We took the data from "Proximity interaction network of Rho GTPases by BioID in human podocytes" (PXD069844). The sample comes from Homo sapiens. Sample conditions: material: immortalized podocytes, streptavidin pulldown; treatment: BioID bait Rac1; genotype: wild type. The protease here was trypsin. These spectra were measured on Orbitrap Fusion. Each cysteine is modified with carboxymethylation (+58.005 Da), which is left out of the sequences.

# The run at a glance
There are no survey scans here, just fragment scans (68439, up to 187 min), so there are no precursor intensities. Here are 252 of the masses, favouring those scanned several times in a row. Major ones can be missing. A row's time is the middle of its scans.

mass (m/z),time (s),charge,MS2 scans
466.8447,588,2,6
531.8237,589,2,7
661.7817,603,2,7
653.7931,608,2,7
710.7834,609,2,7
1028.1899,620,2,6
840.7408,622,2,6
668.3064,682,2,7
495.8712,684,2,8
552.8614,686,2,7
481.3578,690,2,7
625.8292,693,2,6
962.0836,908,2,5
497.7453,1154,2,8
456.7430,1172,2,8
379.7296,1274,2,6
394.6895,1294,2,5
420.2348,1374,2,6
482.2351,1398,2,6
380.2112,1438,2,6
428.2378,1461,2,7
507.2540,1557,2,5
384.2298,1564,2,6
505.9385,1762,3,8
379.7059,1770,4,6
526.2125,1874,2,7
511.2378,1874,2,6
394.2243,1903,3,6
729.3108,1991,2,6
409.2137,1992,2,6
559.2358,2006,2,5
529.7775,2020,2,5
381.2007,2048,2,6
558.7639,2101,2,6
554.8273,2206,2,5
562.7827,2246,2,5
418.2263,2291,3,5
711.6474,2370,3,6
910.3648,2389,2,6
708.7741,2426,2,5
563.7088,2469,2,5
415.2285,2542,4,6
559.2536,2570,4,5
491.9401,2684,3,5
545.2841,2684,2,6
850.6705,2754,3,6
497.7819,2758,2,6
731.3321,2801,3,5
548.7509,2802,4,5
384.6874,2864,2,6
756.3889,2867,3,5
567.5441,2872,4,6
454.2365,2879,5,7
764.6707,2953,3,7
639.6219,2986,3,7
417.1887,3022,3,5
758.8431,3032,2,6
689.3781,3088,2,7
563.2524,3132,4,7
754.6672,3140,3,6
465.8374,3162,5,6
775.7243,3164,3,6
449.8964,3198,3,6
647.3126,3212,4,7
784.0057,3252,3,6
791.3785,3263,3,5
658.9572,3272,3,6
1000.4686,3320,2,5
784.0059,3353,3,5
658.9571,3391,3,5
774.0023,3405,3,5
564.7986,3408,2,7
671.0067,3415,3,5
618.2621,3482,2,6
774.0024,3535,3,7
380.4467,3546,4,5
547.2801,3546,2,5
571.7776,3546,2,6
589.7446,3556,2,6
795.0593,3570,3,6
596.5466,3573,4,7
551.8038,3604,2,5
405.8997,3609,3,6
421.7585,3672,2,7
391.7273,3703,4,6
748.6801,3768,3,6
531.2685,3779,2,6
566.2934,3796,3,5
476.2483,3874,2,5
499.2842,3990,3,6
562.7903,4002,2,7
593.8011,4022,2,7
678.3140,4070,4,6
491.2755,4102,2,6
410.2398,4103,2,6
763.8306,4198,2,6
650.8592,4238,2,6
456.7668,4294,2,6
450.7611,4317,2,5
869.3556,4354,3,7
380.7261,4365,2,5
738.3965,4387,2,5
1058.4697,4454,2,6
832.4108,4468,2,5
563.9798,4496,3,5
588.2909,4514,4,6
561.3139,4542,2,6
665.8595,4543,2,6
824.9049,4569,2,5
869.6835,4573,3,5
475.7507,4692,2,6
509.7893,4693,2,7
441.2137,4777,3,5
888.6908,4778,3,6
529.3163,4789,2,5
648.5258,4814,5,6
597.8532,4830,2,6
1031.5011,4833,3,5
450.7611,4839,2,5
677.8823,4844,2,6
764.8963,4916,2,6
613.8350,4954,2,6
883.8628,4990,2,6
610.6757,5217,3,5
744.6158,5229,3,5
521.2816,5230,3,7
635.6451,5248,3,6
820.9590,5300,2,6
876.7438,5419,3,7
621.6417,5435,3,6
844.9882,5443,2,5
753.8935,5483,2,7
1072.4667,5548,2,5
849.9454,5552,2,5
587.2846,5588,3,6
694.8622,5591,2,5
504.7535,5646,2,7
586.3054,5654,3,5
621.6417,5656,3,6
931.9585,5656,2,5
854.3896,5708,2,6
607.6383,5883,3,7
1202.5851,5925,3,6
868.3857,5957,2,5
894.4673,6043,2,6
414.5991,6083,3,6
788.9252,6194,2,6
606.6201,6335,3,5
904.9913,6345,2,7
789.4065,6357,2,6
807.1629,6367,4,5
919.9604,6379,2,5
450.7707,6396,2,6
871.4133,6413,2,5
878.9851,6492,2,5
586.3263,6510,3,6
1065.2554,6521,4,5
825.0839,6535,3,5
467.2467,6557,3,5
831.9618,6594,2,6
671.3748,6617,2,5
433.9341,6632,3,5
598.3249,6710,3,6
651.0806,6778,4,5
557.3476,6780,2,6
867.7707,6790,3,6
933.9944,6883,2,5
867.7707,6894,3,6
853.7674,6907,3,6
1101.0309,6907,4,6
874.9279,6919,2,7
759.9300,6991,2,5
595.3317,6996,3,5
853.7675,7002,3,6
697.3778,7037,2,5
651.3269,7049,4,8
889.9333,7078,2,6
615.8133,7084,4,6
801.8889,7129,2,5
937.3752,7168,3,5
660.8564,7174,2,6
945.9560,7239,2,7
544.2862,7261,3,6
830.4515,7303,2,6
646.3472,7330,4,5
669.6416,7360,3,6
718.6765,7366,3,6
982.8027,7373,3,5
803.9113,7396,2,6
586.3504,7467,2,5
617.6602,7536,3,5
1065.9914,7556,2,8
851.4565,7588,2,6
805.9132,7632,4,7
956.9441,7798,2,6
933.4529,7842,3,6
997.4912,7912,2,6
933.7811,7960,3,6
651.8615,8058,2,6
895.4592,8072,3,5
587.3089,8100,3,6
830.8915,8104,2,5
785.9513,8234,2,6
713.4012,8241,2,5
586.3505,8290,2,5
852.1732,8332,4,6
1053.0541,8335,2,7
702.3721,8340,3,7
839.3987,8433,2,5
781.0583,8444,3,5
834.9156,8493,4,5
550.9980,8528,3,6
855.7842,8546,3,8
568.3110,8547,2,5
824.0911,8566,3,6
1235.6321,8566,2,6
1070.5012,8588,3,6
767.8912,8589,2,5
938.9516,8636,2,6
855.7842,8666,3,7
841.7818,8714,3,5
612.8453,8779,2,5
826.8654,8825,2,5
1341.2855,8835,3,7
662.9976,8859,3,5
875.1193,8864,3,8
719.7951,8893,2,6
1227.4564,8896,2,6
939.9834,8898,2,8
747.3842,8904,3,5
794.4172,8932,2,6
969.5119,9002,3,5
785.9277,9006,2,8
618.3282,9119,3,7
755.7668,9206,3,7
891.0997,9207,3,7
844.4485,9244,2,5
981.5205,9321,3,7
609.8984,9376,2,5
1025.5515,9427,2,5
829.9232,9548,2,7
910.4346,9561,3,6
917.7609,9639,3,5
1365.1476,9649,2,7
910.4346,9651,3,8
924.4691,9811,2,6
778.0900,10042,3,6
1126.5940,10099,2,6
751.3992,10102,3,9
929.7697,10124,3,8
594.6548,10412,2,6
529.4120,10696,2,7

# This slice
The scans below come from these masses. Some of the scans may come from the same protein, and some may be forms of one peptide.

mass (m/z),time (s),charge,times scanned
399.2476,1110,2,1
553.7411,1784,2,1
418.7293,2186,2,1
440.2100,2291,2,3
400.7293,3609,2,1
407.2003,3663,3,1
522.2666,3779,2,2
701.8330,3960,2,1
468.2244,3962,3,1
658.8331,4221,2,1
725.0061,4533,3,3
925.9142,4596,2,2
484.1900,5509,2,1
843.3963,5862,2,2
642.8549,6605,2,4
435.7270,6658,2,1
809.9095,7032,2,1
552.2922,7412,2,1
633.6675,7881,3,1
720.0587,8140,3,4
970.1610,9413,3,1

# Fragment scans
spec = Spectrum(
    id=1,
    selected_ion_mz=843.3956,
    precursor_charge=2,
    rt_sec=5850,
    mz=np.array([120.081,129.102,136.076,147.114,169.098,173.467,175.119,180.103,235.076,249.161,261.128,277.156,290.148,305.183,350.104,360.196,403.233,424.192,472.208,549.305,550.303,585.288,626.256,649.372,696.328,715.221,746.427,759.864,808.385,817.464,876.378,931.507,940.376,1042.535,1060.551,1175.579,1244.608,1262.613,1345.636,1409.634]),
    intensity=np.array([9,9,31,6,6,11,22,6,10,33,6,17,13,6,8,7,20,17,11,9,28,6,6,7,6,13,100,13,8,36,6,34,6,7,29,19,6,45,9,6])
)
Assigned peaks: 120.08: imm. F, 136.08: imm. Y, 169.10: int(AP), 175.12: y1, 235.08: int(M(ox)S), 249.16: a2, 261.13: int(LM(ox)), 277.16: b2, 290.15: y2, 350.10: int(M(ox)SD), 360.20: b3-CH4SO, 403.23: y3, 424.19: b3, 550.30: y4, 626.26: b5, 649.37: y5, 696.33: y12-H2O^2+, 746.43: y6, 817.46: y7, 876.38: b8-CH4SO, 931.51: y8, 940.38: b8, 1042.54: y9-H2O, 1060.55: y9, 1175.58: y10, 1244.61: y11-H2O, 1262.61: y11, 1409.63: y12
Proposed sequence: YLM(ox)SDENAPVFLDR
How sure: 0.99
Also possible: -
From: 1-phosphatidylinositol 4,5-bisphosphate phosphodiesterase beta-4 (PLCB4, Q15147)

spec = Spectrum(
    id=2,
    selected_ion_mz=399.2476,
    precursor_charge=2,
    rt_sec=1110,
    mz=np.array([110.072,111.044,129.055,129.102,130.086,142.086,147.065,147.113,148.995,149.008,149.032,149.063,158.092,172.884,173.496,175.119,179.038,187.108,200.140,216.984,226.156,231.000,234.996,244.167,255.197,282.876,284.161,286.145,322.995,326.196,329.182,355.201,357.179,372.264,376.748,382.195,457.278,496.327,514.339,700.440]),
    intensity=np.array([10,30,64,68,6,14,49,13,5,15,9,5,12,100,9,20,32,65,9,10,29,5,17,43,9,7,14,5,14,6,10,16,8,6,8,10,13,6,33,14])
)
Assigned peaks: 129.10: y1-H2O, 130.09: y1-NH3, 147.11: y1, 226.16: y2-H2O, 244.17: y2, 326.20: b6^2+, 329.18: b3, 372.26: y3
Proposed sequence: KEAPKPK
How sure: 0.60
Also possible: -
From: Neurofilament heavy polypeptide (NEFH, P12036), if the peptide is right

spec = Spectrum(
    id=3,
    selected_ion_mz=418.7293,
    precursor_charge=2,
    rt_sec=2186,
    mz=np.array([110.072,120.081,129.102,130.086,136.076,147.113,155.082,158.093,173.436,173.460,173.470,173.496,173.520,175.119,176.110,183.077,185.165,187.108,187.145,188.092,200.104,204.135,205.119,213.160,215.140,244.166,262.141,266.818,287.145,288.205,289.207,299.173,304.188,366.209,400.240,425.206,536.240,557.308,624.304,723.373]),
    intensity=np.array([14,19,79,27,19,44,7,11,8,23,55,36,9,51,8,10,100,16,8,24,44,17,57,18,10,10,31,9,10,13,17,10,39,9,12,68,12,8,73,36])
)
Assigned peaks: 129.10: y1-H2O, 130.09: y1-NH3, 136.08: imm. Y, 147.11: y1, 185.17: a2, 200.10: int(AQ), 213.16: b2, 262.14: y2, 299.17: int(VAQ), 425.21: y3, 536.24: y4-NH3, 557.31: b5-H2O, 624.30: y5, 723.37: y6
Proposed sequence: IVAQYDK
How sure: 0.98
Also possible: -
From: 1-phosphatidylinositol 4,5-bisphosphate phosphodiesterase beta-4 (PLCB4, Q15147)

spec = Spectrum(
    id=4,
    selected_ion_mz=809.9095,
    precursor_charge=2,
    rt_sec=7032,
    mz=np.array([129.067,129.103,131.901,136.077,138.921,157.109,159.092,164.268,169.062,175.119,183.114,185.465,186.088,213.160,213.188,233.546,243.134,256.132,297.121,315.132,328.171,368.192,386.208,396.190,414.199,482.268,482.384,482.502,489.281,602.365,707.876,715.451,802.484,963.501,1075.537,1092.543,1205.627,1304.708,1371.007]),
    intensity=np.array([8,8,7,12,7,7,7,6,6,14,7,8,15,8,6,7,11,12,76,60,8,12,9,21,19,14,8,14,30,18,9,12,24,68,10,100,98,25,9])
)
Assigned peaks: 157.11: y1-H2O, 169.06: b2-H2O, 175.12: y1, 186.09: int(GQ), 213.16: int(VL), 243.13: int(LE), 297.12: b3-H2O, 315.13: b3, 386.21: a4, 396.19: b4-H2O, 414.20: b4, 489.28: y4, 602.37: y5, 707.88: y12-H2O^2+, 715.45: y6, 802.48: y7, 963.50: y8, 1092.54: y9, 1205.63: y10, 1304.71: y11
Proposed sequence: EGQVLECSLINSIR
How sure: 0.99
Also possible: -
From: 1-phosphatidylinositol 4,5-bisphosphate phosphodiesterase beta-4 (PLCB4, Q15147)

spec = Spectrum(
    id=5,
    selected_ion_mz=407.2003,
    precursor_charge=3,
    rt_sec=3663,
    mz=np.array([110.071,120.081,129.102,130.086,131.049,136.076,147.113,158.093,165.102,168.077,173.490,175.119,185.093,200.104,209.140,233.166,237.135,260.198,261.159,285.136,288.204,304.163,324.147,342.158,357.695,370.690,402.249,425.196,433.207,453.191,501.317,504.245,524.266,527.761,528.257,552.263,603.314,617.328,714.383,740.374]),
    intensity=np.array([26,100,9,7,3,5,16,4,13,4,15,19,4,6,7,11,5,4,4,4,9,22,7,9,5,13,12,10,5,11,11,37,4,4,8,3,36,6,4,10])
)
Assigned peaks: 110.07: imm. H, 120.08: imm. F, 158.09: y1-NH3, 175.12: y1, 209.14: int(HV-CO), 237.14: int(HV), 285.14: int(FH), 304.16: y2, 342.16: int(GFH), 370.69: y6^2+, 433.21: y3, 504.25: y4, 527.76: y9-H2O^2+, 528.26: y9-NH3^2+, 603.31: y5, 740.37: y6
Proposed sequence: FQGFHVAEER
How sure: 0.99
Also possible: -
From: 1-phosphatidylinositol 4,5-bisphosphate phosphodiesterase beta-4 (PLCB4, Q15147)

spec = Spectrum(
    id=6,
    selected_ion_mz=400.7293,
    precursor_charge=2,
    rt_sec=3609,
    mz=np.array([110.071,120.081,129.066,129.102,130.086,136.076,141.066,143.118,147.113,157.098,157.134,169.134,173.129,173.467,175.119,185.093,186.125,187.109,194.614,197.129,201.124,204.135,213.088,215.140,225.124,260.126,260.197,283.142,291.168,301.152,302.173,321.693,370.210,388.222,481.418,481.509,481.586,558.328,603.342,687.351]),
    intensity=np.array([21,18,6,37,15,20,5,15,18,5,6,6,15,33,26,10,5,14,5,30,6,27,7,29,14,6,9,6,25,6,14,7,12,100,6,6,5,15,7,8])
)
Assigned peaks: 129.10: y1-H2O, 130.09: y1-NH3, 147.11: y1, 157.10: int(PS-CO), 185.09: int(PS), 186.13: y2-H2O, 187.11: y2-NH3, 194.61: y4^2+, 204.14: y2, 215.14: a2, 225.12: b2-H2O, 291.17: y3, 370.21: y4-H2O, 388.22: y4, 558.33: y6
Proposed sequence: ELGLPSGK
How sure: 0.98
Also possible: -
From: 1-phosphatidylinositol 4,5-bisphosphate phosphodiesterase beta-4 (PLCB4, Q15147)

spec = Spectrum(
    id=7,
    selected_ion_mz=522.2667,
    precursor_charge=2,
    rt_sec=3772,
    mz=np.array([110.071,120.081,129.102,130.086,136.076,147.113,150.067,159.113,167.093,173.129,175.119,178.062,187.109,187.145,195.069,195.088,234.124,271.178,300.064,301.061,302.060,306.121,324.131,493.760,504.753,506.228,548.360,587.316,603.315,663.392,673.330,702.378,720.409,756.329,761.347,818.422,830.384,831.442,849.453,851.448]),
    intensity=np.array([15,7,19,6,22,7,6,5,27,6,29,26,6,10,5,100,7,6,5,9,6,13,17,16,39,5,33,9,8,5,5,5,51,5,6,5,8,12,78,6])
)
Assigned peaks: 110.07: imm. H, 120.08: imm. F, 167.09: a2, 175.12: y1, 195.09: b2, 271.18: y2-NH3, 306.12: b3-H2O, 324.13: b3, 493.76: y8^2+, 548.36: y4, 663.39: y5, 720.41: y6, 756.33: b7, 831.44: y7-H2O, 849.45: y7
Proposed sequence: GHEGDFLIR
How sure: 0.99
Also possible: -
From: SH2/SH3 adapter protein NCK1 (NCK1, P16333)

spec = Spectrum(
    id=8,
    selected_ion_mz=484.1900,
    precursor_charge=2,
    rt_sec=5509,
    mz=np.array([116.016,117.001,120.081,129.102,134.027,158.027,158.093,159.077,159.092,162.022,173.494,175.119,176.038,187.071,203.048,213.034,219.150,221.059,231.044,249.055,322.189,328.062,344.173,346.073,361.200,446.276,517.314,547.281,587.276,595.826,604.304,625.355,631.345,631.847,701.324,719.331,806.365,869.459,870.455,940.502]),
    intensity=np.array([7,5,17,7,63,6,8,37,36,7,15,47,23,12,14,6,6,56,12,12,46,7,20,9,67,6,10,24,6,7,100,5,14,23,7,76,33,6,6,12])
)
Assigned peaks: 134.03: a1, 158.09: y1-NH3, 159.09: imm. W, 175.12: y1, 221.06: a2, 231.04: b2-H2O, 249.06: b2, 344.17: y2-NH3, 346.07: b3-H2O, 361.20: y2, 547.28: y3, 587.28: y4-NH3, 604.30: y4, 701.32: y5-H2O, 719.33: y5, 806.37: y6
Proposed sequence: CSDGWWR
How sure: 0.99
Also possible: -
From: SH2/SH3 adapter protein NCK1 (NCK1, P16333) (or a close relative)

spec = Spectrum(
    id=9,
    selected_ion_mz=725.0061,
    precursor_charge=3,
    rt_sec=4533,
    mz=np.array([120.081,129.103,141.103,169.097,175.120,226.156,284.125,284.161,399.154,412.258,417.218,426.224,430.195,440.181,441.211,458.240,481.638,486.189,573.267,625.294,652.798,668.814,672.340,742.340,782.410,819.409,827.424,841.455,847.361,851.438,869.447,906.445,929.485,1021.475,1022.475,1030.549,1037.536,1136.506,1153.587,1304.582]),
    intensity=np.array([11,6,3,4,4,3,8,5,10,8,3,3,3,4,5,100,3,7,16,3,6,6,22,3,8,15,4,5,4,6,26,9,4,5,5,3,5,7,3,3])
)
Assigned peaks: 120.08: imm. F, 141.10: int(PA-CO), 169.10: int(PA), 175.12: y1, 226.16: b2, 284.13: int(PAD), 284.16: int(PSV), 399.15: int(PADD), 412.26: b4, 426.22: b9-H2O^2+, 441.21: y4-NH3, 458.24: y4, 486.19: int(PADDS), 573.27: y5, 625.29: b13-H2O^2+, 652.80: y12^2+, 668.81: b14-H2O^2+, 672.34: y6, 742.34: b15-H2O^2+, 782.41: b8, 819.41: y7, 841.46: a9, 851.44: b9-H2O, 869.45: b9, 906.45: y8, 1021.48: y9, 1022.48: y9 isotope, 1037.54: b11, 1136.51: y10, 1304.58: y12
Proposed sequence: KPSVPDSASPADDSFVDPGER
How sure: 0.99
Also possible: -
From: SH2/SH3 adapter protein NCK1 (NCK1, P16333)

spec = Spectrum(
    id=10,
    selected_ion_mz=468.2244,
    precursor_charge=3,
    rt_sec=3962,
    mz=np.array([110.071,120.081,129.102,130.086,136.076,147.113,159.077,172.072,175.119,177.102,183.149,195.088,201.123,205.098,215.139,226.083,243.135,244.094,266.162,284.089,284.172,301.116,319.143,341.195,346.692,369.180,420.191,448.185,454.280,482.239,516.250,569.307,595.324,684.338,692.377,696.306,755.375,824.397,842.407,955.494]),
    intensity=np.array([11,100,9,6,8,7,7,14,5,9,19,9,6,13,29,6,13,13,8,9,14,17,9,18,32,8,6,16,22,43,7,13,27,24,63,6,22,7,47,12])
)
Assigned peaks: 110.07: imm. H, 120.08: imm. F, 129.10: y1-H2O, 130.09: y1-NH3, 147.11: y1, 159.08: int(SA), 172.07: int(GN), 177.10: a2, 195.09: int(GH), 201.12: int(LS), 205.10: b2, 215.14: int(EL-CO), 226.08: int(NE-H2O), 243.14: int(EL), 244.09: int(NE), 266.16: y2-H2O, 284.17: y2, 301.12: int(GNE), 319.14: b3, 341.20: y3, 369.18: y7-H2O^2+, 420.19: a4, 448.19: b4, 454.28: y4, 569.31: y5, 684.34: y6, 755.38: y7, 824.40: y8-H2O, 842.41: y8, 955.49: y9
Proposed sequence: FGNELSADDLGHK
How sure: 0.99
Also possible: -
From: 1-phosphatidylinositol 4,5-bisphosphate phosphodiesterase beta-4 (PLCB4, Q15147)

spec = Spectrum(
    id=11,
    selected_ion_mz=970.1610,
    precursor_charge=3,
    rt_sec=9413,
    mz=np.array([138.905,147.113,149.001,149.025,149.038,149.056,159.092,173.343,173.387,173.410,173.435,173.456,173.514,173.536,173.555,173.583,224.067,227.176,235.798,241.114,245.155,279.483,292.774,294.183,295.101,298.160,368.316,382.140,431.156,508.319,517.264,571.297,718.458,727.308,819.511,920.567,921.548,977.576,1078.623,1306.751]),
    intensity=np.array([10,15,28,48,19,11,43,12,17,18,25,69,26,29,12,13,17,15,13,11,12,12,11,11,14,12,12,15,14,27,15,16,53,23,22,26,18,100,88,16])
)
Assigned peaks: 147.11: y1, 159.09: imm. W, 227.18: b2, 508.32: y4, 718.46: y6, 727.31: int(PAQWED), 819.51: y7, 920.57: y8, 977.58: y9, 1078.62: y10, 1306.75: y12
Proposed sequence: LLCSITGGTSPAQWEDITGTTPLTFIK
How sure: 0.90
Also possible: -
From: Ankyrin-3 (ANK3, Q12955)

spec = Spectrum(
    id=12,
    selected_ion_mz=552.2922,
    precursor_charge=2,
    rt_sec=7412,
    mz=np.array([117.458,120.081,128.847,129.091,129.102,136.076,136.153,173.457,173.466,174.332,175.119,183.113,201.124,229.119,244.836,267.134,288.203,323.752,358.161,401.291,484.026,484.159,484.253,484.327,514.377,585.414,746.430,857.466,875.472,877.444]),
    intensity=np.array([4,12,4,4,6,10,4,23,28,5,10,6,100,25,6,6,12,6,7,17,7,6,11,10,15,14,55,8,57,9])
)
Assigned peaks: 175.12: y1, 201.12: a2, 229.12: b2, 288.20: y2, 358.16: b3, 401.29: y3, 514.38: y4, 585.41: y5, 746.43: y6, 857.47: y7-H2O, 875.47: y7
Proposed sequence: DLECALLLR
How sure: 0.99
Also possible: -
From: Serine/threonine-protein kinase TAO2 (TAOK2, Q9UL54)

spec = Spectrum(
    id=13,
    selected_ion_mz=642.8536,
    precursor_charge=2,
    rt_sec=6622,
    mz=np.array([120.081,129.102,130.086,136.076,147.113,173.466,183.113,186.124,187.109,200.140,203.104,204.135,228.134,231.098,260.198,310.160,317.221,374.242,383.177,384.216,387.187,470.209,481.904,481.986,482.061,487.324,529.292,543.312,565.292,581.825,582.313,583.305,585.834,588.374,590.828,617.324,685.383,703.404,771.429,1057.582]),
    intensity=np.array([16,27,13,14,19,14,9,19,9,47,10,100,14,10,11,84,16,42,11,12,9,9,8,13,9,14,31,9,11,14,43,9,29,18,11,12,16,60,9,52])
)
Assigned peaks: 129.10: y1-H2O, 130.09: y1-NH3, 147.11: y1, 186.12: y2-H2O, 187.11: y2-NH3, 200.14: a2, 204.14: y2, 228.13: b2, 317.22: y3, 374.24: y4, 387.19: int(DTLG), 470.21: int(K(bio)D), 487.32: y5, 529.29: y8^2+, 565.29: b3-NH3, 582.31: b3, 585.83: y9^2+, 588.37: y6, 685.38: y7-H2O, 703.40: y7, 1057.58: y8
Proposed sequence: NLK(bio)DTLGIGK
How sure: 0.65
Also possible: NLK(bio)DTLGLGK (confidence 0.25)
I/L variants: identical fragment masses.
From: SH2/SH3 adapter protein NCK1 (NCK1, P16333) (or a close relative)

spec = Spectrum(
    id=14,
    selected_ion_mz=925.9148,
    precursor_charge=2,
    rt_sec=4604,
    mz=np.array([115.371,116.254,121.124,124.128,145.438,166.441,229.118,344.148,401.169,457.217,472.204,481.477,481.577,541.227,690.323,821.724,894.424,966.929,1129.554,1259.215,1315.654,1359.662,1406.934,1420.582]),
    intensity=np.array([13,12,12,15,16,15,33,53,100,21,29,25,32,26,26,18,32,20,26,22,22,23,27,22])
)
Assigned peaks: 229.12: b2, 344.15: b3, 401.17: b4, 457.22: y3, 472.20: b5, 541.23: b6-H2O, 690.32: y11^2+
Proposed sequence: (fo)-SLDGASVNENHEIYM(ox)K
How sure: 0.40
Also possible: -
From: Isoform 2 of Band 4.1-like protein 3 (EPB41L3, Q9Y2J2-2) (or a close relative), if the peptide is right

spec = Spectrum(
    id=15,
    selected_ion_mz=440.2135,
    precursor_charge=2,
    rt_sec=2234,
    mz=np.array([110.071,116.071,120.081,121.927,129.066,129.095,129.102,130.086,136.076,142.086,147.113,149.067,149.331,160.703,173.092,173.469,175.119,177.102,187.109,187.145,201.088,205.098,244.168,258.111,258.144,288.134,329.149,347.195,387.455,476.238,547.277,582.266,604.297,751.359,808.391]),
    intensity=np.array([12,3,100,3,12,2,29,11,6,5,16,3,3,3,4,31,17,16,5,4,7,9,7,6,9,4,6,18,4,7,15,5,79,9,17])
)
Assigned peaks: 120.08: imm. F, 129.07: b2, 129.10: y1-H2O, 130.09: y1-NH3, 147.11: y1, 173.09: int(AE-CO), 177.10: int(GF-CO), 201.09: int(AE), 205.10: int(GF), 258.11: int(GAE), 258.14: y2-H2O, 329.15: int(GAEA), 347.20: y3, 476.24: y4, 547.28: y5, 604.30: y6, 751.36: y7, 808.39: y8
Proposed sequence: AGFGAEAEK
How sure: 0.99
Also possible: -
From: Serine/threonine-protein kinase TAO2 (TAOK2, Q9UL54)

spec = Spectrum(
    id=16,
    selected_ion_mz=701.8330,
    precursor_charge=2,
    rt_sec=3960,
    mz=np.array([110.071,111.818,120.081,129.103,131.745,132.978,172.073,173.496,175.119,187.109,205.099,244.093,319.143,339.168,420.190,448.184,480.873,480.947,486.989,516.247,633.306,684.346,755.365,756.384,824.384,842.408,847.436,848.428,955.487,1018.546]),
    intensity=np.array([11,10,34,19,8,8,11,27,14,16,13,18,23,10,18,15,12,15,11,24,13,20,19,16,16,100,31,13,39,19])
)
Same neutral mass as scan 10, in a different charge state and at about the same time. Shared peaks include that scan's b2, b3, b4, y7, y8 and y9.
Assigned peaks: 110.07: imm. H, 120.08: imm. F, 129.10: y1-H2O, 172.07: int(GN), 205.10: b2, 244.09: int(NE), 319.14: b3, 420.19: a4, 448.18: b4, 755.37: y7, 824.38: y8-H2O, 842.41: y8, 955.49: y9
Proposed sequence: FGNELSADDLGHK
How sure: 0.90
Also possible: -
From: 1-phosphatidylinositol 4,5-bisphosphate phosphodiesterase beta-4 (PLCB4, Q15147)

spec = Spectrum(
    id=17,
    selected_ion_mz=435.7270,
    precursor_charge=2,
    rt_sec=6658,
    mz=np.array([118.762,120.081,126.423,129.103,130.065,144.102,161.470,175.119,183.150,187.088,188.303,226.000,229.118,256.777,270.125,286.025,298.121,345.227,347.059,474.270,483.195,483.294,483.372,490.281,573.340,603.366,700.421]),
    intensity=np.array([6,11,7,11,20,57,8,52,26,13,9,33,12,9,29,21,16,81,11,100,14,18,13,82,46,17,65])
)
Assigned peaks: 175.12: y1, 229.12: int(VE), 270.13: a2, 298.12: b2, 345.23: y3, 474.27: y4, 573.34: y5
Proposed sequence: (pyro)-QWVEGLR
How sure: 0.99
Also possible: -
From: 1-phosphatidylinositol 4,5-bisphosphate phosphodiesterase beta-4 (PLCB4, Q15147)

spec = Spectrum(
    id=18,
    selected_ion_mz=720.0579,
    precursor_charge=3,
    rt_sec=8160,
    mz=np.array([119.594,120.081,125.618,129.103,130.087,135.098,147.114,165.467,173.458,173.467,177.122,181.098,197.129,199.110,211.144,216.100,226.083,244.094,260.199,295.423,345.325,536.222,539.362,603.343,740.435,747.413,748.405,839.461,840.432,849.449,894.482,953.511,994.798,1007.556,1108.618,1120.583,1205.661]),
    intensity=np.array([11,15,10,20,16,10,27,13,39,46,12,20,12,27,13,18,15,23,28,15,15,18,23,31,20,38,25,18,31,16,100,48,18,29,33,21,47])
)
Assigned peaks: 120.08: imm. F, 129.10: y1-H2O, 130.09: y1-NH3, 147.11: y1, 181.10: int(PT-H2O), 199.11: int(PT), 211.14: int(PL), 216.10: a2, 226.08: b2-H2O, 244.09: b2, 260.20: y2, 536.22: int(IFCN), 603.34: y10^2+, 747.41: y6, 840.43: b8, 894.48: y7, 953.51: b9, 1007.56: y8, 1108.62: y9, 1205.66: y10
Proposed sequence: NEGNKPLSLPTIFCNIVLK
How sure: 0.99
Also possible: -
From: 1-phosphatidylinositol 4,5-bisphosphate phosphodiesterase beta-4 (PLCB4, Q15147)

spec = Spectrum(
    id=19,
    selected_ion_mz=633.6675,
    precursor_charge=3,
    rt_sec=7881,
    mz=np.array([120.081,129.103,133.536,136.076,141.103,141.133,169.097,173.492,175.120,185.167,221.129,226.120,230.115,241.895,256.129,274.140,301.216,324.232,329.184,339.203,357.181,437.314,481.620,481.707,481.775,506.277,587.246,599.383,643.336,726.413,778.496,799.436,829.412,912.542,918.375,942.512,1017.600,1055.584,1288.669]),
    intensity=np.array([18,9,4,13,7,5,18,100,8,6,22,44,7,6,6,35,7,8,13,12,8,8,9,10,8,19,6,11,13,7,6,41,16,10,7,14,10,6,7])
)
Assigned peaks: none
Proposed sequence: no reliable match

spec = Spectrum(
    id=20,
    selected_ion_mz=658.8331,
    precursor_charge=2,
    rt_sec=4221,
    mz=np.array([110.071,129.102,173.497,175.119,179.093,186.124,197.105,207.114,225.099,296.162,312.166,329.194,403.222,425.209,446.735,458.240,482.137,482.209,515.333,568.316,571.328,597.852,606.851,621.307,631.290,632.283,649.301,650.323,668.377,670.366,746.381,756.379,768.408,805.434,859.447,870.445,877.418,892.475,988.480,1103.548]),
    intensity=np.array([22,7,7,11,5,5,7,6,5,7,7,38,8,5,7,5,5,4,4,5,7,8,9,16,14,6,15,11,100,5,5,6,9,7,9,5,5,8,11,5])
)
Assigned peaks: 110.07: imm. H, 175.12: y1, 197.11: int(SH-CO), 225.10: int(SH), 296.16: b3, 312.17: y3-NH3, 329.19: y3, 403.22: y7^2+, 425.21: b4, 446.74: y8^2+, 458.24: y4, 571.33: y5, 621.31: a6, 631.29: b6-H2O, 632.28: b6-NH3, 649.30: b6, 650.32: precursor-NH3^2+, 668.38: y6, 805.43: y7, 859.45: b8, 892.48: y8, 988.48: b9
Proposed sequence: (pyro)-QALESHPLEPGR
How sure: 0.99
Also possible: -
From: 1-phosphatidylinositol 4,5-bisphosphate phosphodiesterase beta-4 (PLCB4, Q15147)

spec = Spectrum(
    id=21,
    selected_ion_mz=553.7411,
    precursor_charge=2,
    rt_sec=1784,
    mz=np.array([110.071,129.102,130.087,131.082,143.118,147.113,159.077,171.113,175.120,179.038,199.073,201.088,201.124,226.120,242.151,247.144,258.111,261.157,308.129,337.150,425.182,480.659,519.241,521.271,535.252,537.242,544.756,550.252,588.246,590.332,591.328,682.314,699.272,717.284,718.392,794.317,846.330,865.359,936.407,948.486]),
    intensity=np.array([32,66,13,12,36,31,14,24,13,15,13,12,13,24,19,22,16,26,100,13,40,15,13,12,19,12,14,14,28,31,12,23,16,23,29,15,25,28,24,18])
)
Assigned peaks: 110.07: imm. H, 129.10: y1-H2O, 130.09: y1-NH3, 147.11: y1, 199.07: b2-H2O, 261.16: y2, 425.18: b4, 519.24: y4, 588.25: b5, 682.31: y5, 699.27: b6-H2O, 717.28: b6, 846.33: b7
Proposed sequence: (fo)-TSAHYEENK
How sure: 0.85
Also possible: -
From: Cytoplasmic FMR1-interacting protein 1 (CYFIP1, Q7L576) (or a close relative)

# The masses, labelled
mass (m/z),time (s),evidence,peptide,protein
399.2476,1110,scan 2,KEAPKPK (uncertain),"NEFH, if the peptide is right"
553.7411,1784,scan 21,(fo)-TSAHYEENK,CYFIP1 (or a close relative)
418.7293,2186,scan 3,IVAQYDK,PLCB4
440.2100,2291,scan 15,AGFGAEAEK,TAOK2
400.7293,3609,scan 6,ELGLPSGK,PLCB4
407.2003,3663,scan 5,FQGFHVAEER,PLCB4
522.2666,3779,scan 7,GHEGDFLIR,NCK1
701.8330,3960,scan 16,FGNELSADDLGHK,PLCB4
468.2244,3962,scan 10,FGNELSADDLGHK,PLCB4
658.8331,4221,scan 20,(pyro)-QALESHPLEPGR,PLCB4
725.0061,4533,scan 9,KPSVPDSASPADDSFVDPGER,NCK1
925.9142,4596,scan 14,(fo)-SLDGASVNENHEIYM(ox)K (only a guess),"EPB41L3 (or a close relative), if the peptide is right"
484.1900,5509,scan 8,CSDGWWR,NCK1 (or a close relative)
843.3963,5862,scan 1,YLM(ox)SDENAPVFLDR,PLCB4
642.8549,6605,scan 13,NLK(bio)DTLGIGK (I or L uncertain),NCK1 (or a close relative)
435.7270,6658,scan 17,(pyro)-QWVEGLR,PLCB4
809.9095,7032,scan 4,EGQVLECSLINSIR,PLCB4
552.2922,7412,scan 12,DLECALLLR,TAOK2
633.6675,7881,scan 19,not assigned,-
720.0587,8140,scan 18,NEGNKPLSLPTIFCNIVLK,PLCB4
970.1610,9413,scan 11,LLCSITGGTSPAQWEDITGTTPLTFIK,ANK3

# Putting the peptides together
- Scans 1, 3, 4, 5, 6, 10, 16, 17, 18 and 20: 9 peptides of 1-phosphatidylinositol 4,5-bisphosphate phosphodiesterase beta-4 (PLCB4, Q15147). These scans cover residues 56-69, 124-130, 188-195, 295-308, 435-446, 516-528, 577-586, 803-821 and 964-970 of its 1175 residues.
- Scans 7, 8, 9 and 13: 4 peptides of SH2/SH3 adapter protein NCK1 (NCK1, P16333). These scans cover residues 70-79, 83-103, 139-145 and 300-308 of its 377 residues. 2 of the peptides could also come from a close relative.
- Scans 12 and 15: 2 peptides of Serine/threonine-protein kinase TAO2 (TAOK2, Q9UL54). These scans cover residues 533-541 and 674-682 of its 1235 residues.